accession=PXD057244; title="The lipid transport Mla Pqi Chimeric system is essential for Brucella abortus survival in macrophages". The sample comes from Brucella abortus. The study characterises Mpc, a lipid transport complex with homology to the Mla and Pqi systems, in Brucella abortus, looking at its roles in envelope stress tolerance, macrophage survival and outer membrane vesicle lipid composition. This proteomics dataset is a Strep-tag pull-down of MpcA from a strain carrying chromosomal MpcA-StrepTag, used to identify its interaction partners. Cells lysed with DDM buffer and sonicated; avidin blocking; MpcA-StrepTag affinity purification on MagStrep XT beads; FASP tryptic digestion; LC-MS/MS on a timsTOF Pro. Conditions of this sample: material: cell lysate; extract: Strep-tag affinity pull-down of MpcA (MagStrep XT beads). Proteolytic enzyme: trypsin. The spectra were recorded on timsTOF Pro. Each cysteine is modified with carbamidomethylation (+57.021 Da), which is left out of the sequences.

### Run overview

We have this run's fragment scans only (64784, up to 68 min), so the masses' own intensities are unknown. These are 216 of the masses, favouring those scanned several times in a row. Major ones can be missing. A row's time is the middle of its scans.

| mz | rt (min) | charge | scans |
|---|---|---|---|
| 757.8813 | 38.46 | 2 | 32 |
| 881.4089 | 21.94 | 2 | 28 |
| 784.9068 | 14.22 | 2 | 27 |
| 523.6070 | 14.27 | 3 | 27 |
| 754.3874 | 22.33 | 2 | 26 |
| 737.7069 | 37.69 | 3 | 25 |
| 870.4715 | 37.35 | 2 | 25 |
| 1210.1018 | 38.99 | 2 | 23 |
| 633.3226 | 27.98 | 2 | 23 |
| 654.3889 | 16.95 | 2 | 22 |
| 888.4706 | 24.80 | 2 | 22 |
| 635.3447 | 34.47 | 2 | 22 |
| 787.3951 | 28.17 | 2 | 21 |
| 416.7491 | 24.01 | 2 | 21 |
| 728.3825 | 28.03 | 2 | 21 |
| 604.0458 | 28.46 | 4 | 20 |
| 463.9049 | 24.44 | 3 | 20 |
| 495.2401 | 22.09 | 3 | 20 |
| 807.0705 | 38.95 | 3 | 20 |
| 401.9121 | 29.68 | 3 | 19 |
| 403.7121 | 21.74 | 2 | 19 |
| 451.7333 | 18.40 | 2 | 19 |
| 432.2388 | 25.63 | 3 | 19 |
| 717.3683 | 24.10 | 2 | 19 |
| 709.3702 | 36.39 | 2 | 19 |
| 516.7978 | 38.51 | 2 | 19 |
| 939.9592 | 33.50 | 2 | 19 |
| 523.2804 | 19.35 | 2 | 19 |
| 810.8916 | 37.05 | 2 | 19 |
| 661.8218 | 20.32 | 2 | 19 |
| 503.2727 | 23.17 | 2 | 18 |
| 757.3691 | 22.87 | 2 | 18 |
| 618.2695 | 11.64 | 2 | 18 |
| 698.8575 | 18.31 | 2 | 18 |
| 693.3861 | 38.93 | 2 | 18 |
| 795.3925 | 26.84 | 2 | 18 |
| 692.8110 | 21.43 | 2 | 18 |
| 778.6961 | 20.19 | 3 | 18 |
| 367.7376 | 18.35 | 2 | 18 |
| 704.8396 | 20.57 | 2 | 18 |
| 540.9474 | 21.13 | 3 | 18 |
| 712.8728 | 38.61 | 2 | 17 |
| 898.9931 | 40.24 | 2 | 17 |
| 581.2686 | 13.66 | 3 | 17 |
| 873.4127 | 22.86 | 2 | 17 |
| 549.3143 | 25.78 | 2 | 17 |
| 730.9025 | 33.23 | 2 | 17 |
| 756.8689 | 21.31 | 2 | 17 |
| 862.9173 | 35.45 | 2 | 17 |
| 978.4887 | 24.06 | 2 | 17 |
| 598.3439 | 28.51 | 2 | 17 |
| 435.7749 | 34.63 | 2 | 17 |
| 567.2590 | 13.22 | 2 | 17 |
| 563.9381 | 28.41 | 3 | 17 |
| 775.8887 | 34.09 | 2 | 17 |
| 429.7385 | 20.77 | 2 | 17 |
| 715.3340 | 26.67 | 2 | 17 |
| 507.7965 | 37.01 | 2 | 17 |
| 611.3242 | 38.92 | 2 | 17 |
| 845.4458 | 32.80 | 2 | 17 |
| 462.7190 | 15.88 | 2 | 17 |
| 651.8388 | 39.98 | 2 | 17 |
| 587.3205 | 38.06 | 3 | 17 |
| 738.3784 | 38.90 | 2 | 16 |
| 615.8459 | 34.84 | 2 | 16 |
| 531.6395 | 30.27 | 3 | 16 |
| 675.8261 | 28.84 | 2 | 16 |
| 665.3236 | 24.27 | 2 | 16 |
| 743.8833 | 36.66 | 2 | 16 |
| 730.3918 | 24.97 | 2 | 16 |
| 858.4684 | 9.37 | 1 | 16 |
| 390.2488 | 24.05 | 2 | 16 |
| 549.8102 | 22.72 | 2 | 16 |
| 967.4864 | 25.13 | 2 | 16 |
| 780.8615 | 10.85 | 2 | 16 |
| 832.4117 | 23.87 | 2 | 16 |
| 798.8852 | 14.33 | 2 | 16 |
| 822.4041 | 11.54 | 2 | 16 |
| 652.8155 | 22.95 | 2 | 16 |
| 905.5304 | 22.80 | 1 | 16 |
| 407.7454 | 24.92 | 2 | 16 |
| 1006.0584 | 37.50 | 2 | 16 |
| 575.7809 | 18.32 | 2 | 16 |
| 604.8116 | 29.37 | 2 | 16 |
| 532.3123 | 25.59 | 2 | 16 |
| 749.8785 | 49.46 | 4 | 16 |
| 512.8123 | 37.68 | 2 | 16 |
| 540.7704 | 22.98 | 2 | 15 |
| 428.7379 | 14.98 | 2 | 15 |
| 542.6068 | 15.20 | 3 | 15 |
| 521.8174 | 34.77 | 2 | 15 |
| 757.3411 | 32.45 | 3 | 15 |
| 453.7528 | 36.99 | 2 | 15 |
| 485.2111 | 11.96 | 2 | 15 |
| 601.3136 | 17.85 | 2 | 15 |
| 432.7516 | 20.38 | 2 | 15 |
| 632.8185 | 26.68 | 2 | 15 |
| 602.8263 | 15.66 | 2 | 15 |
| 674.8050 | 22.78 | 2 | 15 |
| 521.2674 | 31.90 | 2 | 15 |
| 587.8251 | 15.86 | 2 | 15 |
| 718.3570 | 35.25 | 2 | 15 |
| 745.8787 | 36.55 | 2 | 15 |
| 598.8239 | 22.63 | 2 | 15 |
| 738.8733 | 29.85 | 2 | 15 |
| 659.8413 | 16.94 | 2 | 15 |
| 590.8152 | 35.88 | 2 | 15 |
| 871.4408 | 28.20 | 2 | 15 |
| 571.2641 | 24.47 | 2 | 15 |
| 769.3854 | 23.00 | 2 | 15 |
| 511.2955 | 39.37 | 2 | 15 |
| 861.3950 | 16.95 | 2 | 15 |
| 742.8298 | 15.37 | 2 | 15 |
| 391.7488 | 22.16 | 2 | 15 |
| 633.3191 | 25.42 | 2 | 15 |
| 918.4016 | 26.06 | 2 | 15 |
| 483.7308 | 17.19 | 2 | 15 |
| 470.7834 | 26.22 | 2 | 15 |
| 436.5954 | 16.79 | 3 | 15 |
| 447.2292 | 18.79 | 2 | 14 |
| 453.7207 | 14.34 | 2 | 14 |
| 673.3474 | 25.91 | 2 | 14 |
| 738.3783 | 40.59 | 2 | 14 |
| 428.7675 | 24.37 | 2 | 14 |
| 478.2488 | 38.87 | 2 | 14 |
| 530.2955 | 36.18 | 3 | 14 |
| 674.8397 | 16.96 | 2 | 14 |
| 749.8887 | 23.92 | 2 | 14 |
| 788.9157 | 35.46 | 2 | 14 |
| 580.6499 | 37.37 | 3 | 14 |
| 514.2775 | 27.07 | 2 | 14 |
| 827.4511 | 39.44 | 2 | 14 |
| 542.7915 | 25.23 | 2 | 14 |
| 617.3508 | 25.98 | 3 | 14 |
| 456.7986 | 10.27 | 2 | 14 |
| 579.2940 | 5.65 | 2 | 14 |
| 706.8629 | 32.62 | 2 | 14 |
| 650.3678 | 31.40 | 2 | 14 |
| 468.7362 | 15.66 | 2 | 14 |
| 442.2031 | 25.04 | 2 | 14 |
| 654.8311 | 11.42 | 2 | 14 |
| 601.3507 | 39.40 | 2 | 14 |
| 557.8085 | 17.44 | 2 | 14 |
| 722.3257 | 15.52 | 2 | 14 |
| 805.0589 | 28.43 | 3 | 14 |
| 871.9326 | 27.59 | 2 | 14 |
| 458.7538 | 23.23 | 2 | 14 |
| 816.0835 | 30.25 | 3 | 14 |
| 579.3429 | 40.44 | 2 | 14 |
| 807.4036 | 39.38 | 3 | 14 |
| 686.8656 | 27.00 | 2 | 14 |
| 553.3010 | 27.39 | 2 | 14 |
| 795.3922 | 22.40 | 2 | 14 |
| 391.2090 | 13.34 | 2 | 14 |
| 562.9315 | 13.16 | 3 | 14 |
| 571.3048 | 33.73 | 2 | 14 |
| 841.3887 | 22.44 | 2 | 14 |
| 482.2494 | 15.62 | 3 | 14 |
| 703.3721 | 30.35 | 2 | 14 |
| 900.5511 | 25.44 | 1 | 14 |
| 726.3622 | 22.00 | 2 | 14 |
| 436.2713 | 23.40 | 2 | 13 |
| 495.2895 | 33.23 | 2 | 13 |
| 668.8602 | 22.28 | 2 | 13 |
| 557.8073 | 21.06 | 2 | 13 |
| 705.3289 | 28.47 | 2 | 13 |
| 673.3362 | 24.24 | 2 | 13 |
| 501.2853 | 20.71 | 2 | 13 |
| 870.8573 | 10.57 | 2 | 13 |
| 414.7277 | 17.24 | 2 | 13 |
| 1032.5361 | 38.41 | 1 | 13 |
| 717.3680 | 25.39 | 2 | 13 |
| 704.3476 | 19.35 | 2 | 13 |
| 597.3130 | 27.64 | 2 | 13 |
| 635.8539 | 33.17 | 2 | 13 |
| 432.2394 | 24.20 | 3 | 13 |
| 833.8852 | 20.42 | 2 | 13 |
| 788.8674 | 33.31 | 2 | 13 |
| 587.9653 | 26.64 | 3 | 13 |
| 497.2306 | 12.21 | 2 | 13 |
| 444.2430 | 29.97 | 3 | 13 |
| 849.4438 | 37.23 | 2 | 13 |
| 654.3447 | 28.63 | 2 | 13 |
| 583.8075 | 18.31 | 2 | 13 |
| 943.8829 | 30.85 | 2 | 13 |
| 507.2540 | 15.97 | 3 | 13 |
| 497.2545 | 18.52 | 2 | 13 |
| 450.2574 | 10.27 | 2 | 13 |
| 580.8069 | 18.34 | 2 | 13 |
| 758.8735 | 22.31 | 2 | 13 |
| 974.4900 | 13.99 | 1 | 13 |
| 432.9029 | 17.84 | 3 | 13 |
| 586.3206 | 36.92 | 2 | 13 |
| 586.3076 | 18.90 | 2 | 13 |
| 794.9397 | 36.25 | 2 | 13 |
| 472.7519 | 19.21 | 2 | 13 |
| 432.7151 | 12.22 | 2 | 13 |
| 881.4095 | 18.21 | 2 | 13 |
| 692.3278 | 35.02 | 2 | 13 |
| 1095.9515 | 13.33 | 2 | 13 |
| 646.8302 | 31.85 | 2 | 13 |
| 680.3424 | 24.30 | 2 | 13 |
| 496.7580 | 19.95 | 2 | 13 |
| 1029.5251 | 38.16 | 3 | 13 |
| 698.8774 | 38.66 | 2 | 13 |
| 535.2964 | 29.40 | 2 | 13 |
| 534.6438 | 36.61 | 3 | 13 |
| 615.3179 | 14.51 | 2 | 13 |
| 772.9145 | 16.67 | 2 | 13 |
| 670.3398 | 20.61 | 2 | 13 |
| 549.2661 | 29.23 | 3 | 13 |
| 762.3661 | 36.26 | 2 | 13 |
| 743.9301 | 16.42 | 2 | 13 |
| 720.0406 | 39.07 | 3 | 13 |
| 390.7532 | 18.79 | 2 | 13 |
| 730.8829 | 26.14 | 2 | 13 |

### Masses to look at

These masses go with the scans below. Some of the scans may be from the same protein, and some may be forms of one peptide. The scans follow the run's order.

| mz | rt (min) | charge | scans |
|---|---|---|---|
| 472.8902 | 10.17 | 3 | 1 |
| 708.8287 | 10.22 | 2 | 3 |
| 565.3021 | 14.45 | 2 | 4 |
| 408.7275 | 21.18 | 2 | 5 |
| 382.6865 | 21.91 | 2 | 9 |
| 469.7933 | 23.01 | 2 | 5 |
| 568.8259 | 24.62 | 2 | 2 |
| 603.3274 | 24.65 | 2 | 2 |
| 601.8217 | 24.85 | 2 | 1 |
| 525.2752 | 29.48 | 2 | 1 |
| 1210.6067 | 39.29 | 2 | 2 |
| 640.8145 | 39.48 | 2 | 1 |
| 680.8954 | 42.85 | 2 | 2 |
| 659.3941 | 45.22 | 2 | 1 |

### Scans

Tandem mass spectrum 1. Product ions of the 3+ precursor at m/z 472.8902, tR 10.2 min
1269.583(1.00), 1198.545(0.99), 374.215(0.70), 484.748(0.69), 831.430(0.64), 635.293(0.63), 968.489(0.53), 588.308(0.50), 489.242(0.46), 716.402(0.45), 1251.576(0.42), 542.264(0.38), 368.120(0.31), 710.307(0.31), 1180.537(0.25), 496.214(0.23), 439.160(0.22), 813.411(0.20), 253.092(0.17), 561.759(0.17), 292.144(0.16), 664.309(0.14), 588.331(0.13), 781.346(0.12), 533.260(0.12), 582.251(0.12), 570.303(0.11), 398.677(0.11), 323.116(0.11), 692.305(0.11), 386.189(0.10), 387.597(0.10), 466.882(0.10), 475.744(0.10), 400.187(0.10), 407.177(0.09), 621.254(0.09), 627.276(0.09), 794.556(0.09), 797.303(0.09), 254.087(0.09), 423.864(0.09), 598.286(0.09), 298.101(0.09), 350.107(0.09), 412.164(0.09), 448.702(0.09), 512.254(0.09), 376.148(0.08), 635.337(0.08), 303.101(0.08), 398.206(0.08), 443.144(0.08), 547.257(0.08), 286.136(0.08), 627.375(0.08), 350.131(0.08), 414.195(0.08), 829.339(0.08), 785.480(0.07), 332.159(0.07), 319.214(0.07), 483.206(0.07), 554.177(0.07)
Call: FADDHDKVDAQR - secure
Assigned peaks: [(253.092, "int. DH"), (368.120, "int. DDH"), (374.215, "y3"), (400.187, "y10³⁺"), (414.195, "int. VDAQ"), (423.864, "y11³⁺"), (466.882, "precursor-H2O³⁺"), (475.744, "y8-H2O²⁺"), (484.748, "y8²⁺"), (489.242, "y4"), (496.214, "int. DHDK"), (533.260, "y9-H2O²⁺"), (542.264, "y9²⁺"), (570.303, "y5-H2O"), (588.308, "y5"), (635.293, "y11²⁺"), (716.402, "y6"), (813.411, "y7-H2O"), (829.339, "b7"), (831.430, "y7"), (968.489, "y8"), (1180.537, "y10-H2O"), (1198.545, "y10"), (1251.576, "y11-H2O"), (1269.583, "y11")]

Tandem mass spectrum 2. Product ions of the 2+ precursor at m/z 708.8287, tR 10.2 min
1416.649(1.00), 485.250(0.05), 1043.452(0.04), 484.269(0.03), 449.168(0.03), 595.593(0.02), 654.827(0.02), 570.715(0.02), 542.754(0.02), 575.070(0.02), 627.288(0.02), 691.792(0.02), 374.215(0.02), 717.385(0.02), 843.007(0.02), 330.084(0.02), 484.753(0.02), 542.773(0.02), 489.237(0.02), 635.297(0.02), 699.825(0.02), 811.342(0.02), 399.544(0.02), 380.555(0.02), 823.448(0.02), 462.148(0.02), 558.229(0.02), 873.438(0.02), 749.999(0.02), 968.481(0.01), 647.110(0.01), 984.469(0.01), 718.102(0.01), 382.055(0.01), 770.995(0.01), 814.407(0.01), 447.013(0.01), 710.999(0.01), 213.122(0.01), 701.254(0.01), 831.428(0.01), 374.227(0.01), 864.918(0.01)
The same neutral mass as scan 1, at another charge and at about the same time. Recurring here: that scan's y3, y4, y7, y8, y8²⁺ and y11²⁺.
Call: FADDHDKVDAQR - probable
Assigned peaks: [(374.215, "y3"), (449.168, "b4"), (484.753, "y8²⁺"), (489.237, "y4"), (635.297, "y11²⁺"), (699.825, "precursor-H2O²⁺"), (701.254, "b6"), (811.342, "b7-H2O"), (814.407, "y7-NH3"), (831.428, "y7"), (968.481, "y8"), (1043.452, "b9"), (1416.649, "precursor")]

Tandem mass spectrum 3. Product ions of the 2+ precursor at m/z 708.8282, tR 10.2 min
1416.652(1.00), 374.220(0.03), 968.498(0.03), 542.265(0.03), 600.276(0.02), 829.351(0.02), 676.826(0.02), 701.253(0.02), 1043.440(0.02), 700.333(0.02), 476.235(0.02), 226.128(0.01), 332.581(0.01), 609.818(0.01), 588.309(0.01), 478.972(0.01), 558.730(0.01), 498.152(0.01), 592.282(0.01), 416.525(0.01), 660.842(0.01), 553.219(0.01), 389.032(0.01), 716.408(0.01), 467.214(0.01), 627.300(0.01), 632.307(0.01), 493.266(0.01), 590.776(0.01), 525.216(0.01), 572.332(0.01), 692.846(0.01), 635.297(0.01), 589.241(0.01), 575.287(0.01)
Same precursor as scan 2 and at about the same time. Shared peaks include scan 2's b6, b9, y3, y8 and y11²⁺.
Call: FADDHDKVDAQR - probable
Assigned peaks: [(374.220, "y3"), (476.235, "y8-NH3²⁺"), (542.265, "y9²⁺"), (588.309, "y5"), (590.776, "y10-H2O²⁺"), (635.297, "y11²⁺"), (701.253, "b6"), (716.408, "y6"), (829.351, "b7"), (968.498, "y8"), (1043.440, "b9"), (1416.652, "precursor")]

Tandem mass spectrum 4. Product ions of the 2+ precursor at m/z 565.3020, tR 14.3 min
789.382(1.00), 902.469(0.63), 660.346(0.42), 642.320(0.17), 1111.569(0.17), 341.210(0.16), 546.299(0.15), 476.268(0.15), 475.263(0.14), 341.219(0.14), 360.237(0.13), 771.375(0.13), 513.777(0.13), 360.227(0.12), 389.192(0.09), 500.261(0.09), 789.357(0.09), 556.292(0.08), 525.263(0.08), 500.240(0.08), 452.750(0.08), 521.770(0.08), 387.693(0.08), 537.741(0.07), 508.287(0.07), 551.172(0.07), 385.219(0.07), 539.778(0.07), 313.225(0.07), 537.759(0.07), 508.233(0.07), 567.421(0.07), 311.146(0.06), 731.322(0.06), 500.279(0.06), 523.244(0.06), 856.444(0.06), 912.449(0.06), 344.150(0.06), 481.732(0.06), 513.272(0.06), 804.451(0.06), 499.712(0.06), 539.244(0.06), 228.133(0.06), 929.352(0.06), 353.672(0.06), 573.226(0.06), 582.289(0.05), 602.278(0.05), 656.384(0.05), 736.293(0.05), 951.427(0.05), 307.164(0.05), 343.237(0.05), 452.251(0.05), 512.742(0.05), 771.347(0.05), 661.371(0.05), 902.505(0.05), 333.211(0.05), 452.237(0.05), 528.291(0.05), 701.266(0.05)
Call: NLLENAN(deam)GKR - secure
Assigned peaks: [(228.133, "b2"), (313.225, "a3"), (341.219, "b3"), (360.237, "y3"), (452.251, "b4-H2O"), (475.263, "y4"), (508.287, "y9²⁺"), (546.299, "y5"), (556.292, "precursor-H2O²⁺"), (660.346, "y6"), (771.375, "y7-H2O"), (789.382, "y7"), (902.469, "y8")]

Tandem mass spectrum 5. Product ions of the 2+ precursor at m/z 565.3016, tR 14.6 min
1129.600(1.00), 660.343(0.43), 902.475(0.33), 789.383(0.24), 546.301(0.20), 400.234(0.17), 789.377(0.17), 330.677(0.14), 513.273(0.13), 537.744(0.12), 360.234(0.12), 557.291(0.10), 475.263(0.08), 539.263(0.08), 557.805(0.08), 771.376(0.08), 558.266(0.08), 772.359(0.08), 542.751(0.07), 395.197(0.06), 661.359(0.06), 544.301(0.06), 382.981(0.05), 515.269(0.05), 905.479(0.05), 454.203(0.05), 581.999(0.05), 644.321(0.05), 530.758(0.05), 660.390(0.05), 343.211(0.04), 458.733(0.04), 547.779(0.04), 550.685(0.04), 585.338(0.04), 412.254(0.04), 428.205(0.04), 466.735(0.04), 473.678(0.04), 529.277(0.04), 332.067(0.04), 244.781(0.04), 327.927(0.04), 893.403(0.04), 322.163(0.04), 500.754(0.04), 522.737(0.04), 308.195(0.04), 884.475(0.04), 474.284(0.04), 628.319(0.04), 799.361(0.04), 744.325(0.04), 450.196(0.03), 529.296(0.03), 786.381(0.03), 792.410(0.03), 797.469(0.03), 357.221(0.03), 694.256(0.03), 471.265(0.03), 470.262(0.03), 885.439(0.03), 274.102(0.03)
Same precursor as scan 4 and at about the same time. Recurring here: scan 4's y3, y4, y5, y6, y7 and y8.
Call: NLLENAN(deam)GKR - secure
Assigned peaks: [(322.163, "y6-NH3²⁺"), (330.677, "y6²⁺"), (343.211, "y3-NH3"), (360.234, "y3"), (395.197, "y7²⁺"), (470.262, "b4"), (475.263, "y4"), (529.277, "y5-NH3"), (546.301, "y5"), (660.343, "y6"), (771.376, "y7-H2O"), (772.359, "y7-NH3"), (789.383, "y7"), (885.439, "y8-NH3"), (902.475, "y8"), (1129.600, "precursor")]

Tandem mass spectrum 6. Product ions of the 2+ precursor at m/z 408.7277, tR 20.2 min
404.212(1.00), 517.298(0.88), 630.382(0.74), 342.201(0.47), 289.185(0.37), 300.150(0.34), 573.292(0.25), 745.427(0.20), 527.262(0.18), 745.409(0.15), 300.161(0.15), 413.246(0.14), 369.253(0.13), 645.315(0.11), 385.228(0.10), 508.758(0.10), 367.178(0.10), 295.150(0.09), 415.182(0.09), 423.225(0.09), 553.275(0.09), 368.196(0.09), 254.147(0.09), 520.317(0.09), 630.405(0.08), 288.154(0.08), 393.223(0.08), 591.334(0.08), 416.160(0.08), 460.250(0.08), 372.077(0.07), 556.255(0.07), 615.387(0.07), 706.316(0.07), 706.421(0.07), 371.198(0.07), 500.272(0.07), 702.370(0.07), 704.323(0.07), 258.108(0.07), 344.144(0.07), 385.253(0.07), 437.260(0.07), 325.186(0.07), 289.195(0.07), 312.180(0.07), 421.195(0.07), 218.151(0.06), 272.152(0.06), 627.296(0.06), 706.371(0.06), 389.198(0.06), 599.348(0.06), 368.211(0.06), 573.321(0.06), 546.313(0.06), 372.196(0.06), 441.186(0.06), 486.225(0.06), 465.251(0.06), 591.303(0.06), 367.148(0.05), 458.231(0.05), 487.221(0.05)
Call: ADLIDAAK - secure
Assigned peaks: [(218.151, "y2"), (258.108, "int. DAA"), (289.185, "y3"), (300.150, "b3"), (342.201, "int. DLI"), (404.212, "y4"), (413.246, "b4"), (500.272, "y5-NH3"), (517.298, "y5"), (630.382, "y6"), (745.409, "y7")]

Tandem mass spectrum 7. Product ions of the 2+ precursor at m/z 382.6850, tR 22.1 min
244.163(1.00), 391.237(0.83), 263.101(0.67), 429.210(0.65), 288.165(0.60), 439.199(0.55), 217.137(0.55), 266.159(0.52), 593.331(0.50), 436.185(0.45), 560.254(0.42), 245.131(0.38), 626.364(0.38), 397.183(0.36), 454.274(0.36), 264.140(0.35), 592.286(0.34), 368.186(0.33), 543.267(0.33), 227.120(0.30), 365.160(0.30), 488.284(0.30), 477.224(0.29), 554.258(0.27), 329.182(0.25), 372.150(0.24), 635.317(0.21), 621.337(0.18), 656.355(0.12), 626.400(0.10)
Call: none found

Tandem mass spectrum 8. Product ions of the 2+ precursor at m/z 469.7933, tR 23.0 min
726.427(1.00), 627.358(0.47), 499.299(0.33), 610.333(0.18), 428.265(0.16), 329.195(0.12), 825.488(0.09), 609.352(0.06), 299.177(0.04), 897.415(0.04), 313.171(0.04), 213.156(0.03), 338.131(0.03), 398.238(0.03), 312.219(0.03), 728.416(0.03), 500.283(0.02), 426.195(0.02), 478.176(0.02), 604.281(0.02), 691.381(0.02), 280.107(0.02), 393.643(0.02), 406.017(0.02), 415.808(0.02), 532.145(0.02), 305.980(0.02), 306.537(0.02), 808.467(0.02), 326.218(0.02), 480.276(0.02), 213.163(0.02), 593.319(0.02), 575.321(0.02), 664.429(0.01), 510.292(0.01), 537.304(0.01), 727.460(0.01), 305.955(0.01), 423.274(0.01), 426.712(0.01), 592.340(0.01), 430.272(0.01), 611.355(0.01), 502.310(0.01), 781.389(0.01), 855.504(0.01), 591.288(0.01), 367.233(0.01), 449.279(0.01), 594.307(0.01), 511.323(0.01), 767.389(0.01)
Call: LVVQAVGPR - secure
Assigned peaks: [(213.163, "b2"), (329.195, "y3"), (398.238, "int. VVQA"), (428.265, "y4"), (499.299, "y5"), (511.323, "b5"), (610.333, "y6-NH3"), (627.358, "y6"), (726.427, "y7"), (808.467, "y8-NH3"), (825.488, "y8")]

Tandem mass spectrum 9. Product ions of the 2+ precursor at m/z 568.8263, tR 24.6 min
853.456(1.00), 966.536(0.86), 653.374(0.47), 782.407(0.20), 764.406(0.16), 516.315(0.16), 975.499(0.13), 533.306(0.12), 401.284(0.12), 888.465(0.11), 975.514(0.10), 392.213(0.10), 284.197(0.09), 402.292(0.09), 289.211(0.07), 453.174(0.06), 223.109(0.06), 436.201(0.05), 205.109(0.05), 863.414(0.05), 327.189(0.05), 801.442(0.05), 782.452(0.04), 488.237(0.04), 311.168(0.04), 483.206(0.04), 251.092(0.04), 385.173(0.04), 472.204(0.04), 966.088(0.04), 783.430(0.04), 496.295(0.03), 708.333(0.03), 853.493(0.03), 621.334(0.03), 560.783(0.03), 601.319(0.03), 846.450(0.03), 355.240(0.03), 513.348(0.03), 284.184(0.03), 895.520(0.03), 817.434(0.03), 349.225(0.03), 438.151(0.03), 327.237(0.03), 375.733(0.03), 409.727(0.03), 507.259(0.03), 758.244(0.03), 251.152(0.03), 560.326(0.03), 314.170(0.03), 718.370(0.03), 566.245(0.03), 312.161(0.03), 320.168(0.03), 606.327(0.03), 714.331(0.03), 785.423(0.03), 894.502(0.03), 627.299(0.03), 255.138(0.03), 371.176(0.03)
Call: AVIAEHDILR - secure
Assigned peaks: [(284.197, "b3"), (311.168, "b6²⁺"), (314.170, "int. IAE"), (327.189, "y5²⁺"), (327.237, "a4"), (355.240, "b4"), (401.284, "y3"), (453.174, "int. AEHD"), (516.315, "y4"), (533.306, "y9²⁺"), (621.334, "b6"), (653.374, "y5"), (764.406, "y6-H2O"), (782.407, "y6"), (853.456, "y7"), (966.536, "y8")]
Likely also present: YSSSLLDEPK (2+), giving y4 488.237, y5 601.319, y8 888.465, y9 975.499

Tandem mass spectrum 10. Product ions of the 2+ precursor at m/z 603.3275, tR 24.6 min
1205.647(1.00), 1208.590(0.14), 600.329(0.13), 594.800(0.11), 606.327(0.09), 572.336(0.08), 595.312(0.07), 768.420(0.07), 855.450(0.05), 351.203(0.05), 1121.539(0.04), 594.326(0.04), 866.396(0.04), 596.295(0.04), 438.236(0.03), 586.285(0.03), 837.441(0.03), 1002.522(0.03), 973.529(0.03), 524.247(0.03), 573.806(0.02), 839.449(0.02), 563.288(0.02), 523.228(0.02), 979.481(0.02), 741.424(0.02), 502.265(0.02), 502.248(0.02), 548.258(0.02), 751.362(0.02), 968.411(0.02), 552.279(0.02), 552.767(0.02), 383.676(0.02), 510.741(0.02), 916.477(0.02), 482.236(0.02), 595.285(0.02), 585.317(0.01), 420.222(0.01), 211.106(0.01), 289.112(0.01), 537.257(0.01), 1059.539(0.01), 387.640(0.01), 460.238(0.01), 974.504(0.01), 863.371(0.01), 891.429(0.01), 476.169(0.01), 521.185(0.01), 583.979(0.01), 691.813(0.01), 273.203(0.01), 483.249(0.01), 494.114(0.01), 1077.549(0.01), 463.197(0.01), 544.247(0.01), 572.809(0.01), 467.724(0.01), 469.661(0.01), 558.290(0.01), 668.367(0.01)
Call: RVNMVPASFGK - secure
Assigned peaks: [(351.203, "y3"), (420.222, "y4-H2O"), (438.236, "y4"), (483.249, "b4-H2O"), (572.336, "a5"), (594.326, "precursor-H2O²⁺"), (600.329, "b5"), (606.327, "y6"), (768.420, "b7"), (837.441, "b8-H2O"), (855.450, "b8"), (1002.522, "b9"), (1059.539, "b10"), (1205.647, "precursor")]

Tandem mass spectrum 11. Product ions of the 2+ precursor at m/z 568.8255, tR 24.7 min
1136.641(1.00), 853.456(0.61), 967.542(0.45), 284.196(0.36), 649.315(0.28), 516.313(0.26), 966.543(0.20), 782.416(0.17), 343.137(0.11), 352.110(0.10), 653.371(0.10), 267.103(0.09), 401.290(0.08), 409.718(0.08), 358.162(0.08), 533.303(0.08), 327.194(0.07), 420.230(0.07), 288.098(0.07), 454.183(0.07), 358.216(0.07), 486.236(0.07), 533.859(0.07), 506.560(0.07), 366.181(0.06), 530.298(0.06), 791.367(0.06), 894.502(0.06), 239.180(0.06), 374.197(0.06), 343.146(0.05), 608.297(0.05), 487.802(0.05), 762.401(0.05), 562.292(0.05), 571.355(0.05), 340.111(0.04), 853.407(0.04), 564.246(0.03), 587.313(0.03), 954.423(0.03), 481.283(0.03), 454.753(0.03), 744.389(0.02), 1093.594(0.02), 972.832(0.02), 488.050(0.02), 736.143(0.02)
Same precursor as scan 9 and at about the same time. Shared peaks include that scan's y3, y4, y5, y5²⁺, y6, y7, y8 and y9²⁺.
Call: AVIAEHDILR - secure
Assigned peaks: [(284.196, "b3"), (327.194, "y5²⁺"), (401.290, "y3"), (516.313, "y4"), (533.303, "y9²⁺"), (653.371, "y5"), (782.416, "y6"), (853.456, "y7"), (966.543, "y8"), (1136.641, "precursor")]

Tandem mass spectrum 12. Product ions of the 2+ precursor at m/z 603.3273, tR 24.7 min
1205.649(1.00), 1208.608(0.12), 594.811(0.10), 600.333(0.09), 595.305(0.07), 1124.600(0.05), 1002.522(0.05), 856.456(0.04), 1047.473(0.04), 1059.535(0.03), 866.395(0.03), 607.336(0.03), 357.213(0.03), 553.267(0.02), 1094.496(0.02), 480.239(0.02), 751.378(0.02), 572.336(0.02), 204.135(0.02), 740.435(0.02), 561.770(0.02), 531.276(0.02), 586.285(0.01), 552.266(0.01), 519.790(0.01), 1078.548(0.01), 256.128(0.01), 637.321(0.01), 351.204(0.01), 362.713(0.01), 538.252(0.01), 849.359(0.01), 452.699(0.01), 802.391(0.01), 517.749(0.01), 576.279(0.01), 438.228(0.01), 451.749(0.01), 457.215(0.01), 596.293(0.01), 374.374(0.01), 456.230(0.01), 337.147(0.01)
Same precursor as scan 10 and at about the same time. Recurring here: that scan's b5, b9, b10 and y3.
Call: RVNMVPASFGK - secure
Assigned peaks: [(204.135, "y2"), (351.204, "y3"), (572.336, "a5"), (594.811, "precursor-NH3²⁺"), (600.333, "b5"), (1002.522, "b9"), (1059.535, "b10"), (1205.649, "precursor")]

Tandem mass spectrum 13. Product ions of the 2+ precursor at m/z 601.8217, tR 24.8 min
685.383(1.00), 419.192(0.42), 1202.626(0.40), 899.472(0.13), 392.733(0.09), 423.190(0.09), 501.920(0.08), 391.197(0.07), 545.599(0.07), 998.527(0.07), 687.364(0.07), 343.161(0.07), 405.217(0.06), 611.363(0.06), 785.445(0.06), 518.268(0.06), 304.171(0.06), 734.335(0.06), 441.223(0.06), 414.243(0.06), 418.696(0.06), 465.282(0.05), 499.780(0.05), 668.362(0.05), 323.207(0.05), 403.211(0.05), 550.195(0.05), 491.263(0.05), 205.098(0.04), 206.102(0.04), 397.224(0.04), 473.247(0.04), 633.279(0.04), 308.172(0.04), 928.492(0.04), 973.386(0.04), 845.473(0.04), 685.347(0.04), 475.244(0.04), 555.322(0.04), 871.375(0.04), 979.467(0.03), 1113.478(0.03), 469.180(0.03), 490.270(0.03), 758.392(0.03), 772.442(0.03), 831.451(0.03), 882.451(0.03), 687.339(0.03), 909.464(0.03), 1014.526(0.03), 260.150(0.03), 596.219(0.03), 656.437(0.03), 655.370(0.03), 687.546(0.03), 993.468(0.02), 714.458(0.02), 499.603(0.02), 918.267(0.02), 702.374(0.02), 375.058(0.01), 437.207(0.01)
Call: GFVDVPGKPMR - secure
Assigned peaks: [(205.098, "b2"), (304.171, "b3"), (391.197, "a4"), (392.733, "y7²⁺"), (403.211, "y3"), (419.192, "b4"), (490.270, "a5"), (491.263, "y9-NH3²⁺"), (499.780, "y9²⁺"), (518.268, "b5"), (668.362, "y6-NH3"), (685.383, "y6"), (882.451, "y8-NH3"), (899.472, "y8"), (998.527, "y9")]

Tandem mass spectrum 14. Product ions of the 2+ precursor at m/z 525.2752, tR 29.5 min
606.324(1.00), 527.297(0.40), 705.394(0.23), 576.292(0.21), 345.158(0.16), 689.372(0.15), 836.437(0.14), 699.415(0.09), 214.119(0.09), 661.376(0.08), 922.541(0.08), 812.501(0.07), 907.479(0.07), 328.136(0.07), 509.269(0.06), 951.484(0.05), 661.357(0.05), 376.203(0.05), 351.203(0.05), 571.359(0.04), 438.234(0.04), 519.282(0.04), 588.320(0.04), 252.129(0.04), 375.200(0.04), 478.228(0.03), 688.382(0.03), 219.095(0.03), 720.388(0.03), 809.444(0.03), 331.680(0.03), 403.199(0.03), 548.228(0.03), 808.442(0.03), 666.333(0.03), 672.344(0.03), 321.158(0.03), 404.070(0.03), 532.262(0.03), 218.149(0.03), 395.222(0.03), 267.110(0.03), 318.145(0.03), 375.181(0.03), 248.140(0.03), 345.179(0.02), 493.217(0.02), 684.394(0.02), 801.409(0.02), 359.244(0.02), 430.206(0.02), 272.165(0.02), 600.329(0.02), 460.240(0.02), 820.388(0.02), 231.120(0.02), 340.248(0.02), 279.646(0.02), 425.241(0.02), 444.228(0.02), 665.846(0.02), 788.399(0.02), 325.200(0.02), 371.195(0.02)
Compared with scan 10, this peptide measures about 156.10 Da lighter. Recurring here: scan 10's y3, y4 and y6. Shifted by that mass: scan 10's b5 to 444.228 (b4 here).
Call: VNMVPASFGK - secure
Assigned peaks: [(214.119, "b2"), (328.136, "b3-NH3"), (345.158, "b3"), (351.203, "y3"), (403.199, "int. PASF"), (438.234, "y4"), (444.228, "b4"), (509.269, "y5"), (588.320, "y6-H2O"), (606.324, "y6"), (705.394, "y7"), (836.437, "y8")]

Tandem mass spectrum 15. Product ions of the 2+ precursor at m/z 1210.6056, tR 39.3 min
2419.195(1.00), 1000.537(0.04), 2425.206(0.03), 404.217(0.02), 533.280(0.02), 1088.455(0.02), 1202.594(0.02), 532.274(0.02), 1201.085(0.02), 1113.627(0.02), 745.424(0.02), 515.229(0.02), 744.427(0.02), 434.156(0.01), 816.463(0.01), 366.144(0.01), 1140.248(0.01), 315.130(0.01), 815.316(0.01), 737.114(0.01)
Call: unknown
Some peaks fit a peptide that may have been co-isolated: TNDTAGDGTTTATVLGQAIVQEGAK (2+), giving y4 404.217, y5 532.274, y7 744.427, y10 1000.537, y11 1113.627

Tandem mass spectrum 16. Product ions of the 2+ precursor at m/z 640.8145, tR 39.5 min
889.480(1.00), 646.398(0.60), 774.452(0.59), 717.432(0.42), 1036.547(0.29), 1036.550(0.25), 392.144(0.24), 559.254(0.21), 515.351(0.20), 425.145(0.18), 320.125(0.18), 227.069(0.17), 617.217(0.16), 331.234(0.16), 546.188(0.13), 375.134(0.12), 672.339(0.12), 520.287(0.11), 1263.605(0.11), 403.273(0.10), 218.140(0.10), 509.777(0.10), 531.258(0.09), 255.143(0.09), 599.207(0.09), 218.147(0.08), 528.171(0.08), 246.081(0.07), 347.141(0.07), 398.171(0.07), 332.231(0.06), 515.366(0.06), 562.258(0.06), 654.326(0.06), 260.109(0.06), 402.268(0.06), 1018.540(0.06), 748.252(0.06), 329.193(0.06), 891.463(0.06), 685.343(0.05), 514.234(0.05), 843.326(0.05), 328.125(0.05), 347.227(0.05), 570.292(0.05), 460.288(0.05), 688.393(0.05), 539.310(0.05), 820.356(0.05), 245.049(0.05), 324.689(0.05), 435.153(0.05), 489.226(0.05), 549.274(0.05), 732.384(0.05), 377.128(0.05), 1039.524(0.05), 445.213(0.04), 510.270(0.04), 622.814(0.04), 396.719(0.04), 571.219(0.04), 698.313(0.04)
Call: unassigned
Some peaks fit a peptide that may have been co-isolated: EDFNGAMLALAK (2+), giving y3 331.234, b3 392.144, y4 402.268, y5 515.351, y6 646.398, y7 717.432, y8 774.452

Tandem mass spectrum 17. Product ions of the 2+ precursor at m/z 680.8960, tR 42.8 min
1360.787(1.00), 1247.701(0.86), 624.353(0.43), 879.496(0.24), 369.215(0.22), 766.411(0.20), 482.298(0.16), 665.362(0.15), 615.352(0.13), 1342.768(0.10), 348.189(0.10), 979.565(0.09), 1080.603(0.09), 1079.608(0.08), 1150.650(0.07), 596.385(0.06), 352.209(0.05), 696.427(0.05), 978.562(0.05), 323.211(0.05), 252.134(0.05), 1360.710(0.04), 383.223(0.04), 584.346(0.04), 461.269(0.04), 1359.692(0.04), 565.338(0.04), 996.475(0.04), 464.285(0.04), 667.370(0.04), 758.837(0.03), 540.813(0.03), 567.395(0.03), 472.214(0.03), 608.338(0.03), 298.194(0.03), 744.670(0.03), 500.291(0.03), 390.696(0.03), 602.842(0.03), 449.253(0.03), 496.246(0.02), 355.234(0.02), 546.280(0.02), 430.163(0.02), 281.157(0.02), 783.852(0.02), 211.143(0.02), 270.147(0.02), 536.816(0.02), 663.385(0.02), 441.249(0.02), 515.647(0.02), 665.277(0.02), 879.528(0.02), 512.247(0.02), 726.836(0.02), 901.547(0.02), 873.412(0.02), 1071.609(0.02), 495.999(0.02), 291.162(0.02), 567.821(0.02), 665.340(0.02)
Call: IPATVITGFLGSGK - secure
Assigned peaks: [(211.143, "b2"), (252.134, "int. PAT-H2O"), (270.147, "int. PAT"), (291.162, "y3"), (348.189, "y4"), (355.234, "a4"), (369.215, "int. PATV"), (383.223, "b4"), (461.269, "y5"), (464.285, "b5-H2O"), (482.298, "b5"), (608.338, "y6"), (615.352, "y13-H2O²⁺"), (624.353, "y13²⁺"), (665.362, "y7"), (696.427, "b7"), (766.411, "y8"), (879.496, "y9"), (978.562, "y10"), (1079.608, "y11"), (1080.603, "y11+i"), (1150.650, "y12"), (1247.701, "y13"), (1360.787, "precursor")]

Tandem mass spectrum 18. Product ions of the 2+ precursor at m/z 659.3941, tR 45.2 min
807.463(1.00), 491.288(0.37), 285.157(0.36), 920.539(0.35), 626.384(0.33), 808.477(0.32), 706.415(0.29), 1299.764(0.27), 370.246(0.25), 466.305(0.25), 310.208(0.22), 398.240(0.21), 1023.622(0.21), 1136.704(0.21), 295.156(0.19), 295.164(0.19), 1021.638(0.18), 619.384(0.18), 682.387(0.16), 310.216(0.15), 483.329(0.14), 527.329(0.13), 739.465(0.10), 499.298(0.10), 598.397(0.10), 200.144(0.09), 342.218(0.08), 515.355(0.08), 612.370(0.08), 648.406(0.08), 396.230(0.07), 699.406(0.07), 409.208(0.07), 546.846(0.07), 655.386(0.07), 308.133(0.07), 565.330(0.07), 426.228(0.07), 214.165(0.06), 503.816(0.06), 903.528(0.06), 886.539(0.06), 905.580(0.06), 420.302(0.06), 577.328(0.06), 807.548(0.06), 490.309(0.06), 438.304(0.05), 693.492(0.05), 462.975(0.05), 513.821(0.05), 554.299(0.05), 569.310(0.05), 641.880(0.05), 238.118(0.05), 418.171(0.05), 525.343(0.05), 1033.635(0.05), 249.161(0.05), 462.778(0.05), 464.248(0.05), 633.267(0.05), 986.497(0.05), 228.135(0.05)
Call: unidentified

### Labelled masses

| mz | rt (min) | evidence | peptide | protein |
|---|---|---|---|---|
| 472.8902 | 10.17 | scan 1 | FADDHDKVDAQR | Hypothetical CobW (Q57CJ1) |
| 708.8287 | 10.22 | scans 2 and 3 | FADDHDKVDAQR | Hypothetical CobW (Q57CJ1) |
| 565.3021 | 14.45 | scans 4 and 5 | NLLENAN(deam)GKR | Hypothetical CobW (Q57CJ1) |
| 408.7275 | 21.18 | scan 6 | ADLIDAAK | Hypothetical CobW (Q57CJ1) |
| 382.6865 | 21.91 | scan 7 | unknown | - |
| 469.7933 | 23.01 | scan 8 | LVVQAVGPR | Hypothetical CobW (Q57CJ1) |
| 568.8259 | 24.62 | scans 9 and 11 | AVIAEHDILR | Hypothetical CobW (Q57CJ1) |
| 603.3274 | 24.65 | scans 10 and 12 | RVNMVPASFGK | Hypothetical CobW (Q57CJ1) |
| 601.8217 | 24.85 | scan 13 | GFVDVPGKPMR | Hypothetical CobW (Q57CJ1) |
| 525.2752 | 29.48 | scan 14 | VNMVPASFGK | Hypothetical CobW (Q57CJ1) |
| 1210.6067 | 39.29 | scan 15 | unknown | - |
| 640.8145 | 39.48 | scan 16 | unknown | - |
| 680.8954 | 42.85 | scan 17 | IPATVITGFLGSGK | Hypothetical CobW (Q57CJ1) |
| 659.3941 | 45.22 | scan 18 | unknown | - |

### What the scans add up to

- Scans 1, 2, 3, 4, 5, 6, 8, 9, 10, 11, 12, 13, 14 and 17: 9 peptides of Hypothetical CobW (BruAb1_1308, Q57CJ1). These scans cover residues 6-19, 25-34, 143-154, 185-192, 207-217, 278-287 and 290-309 of its 349 residues.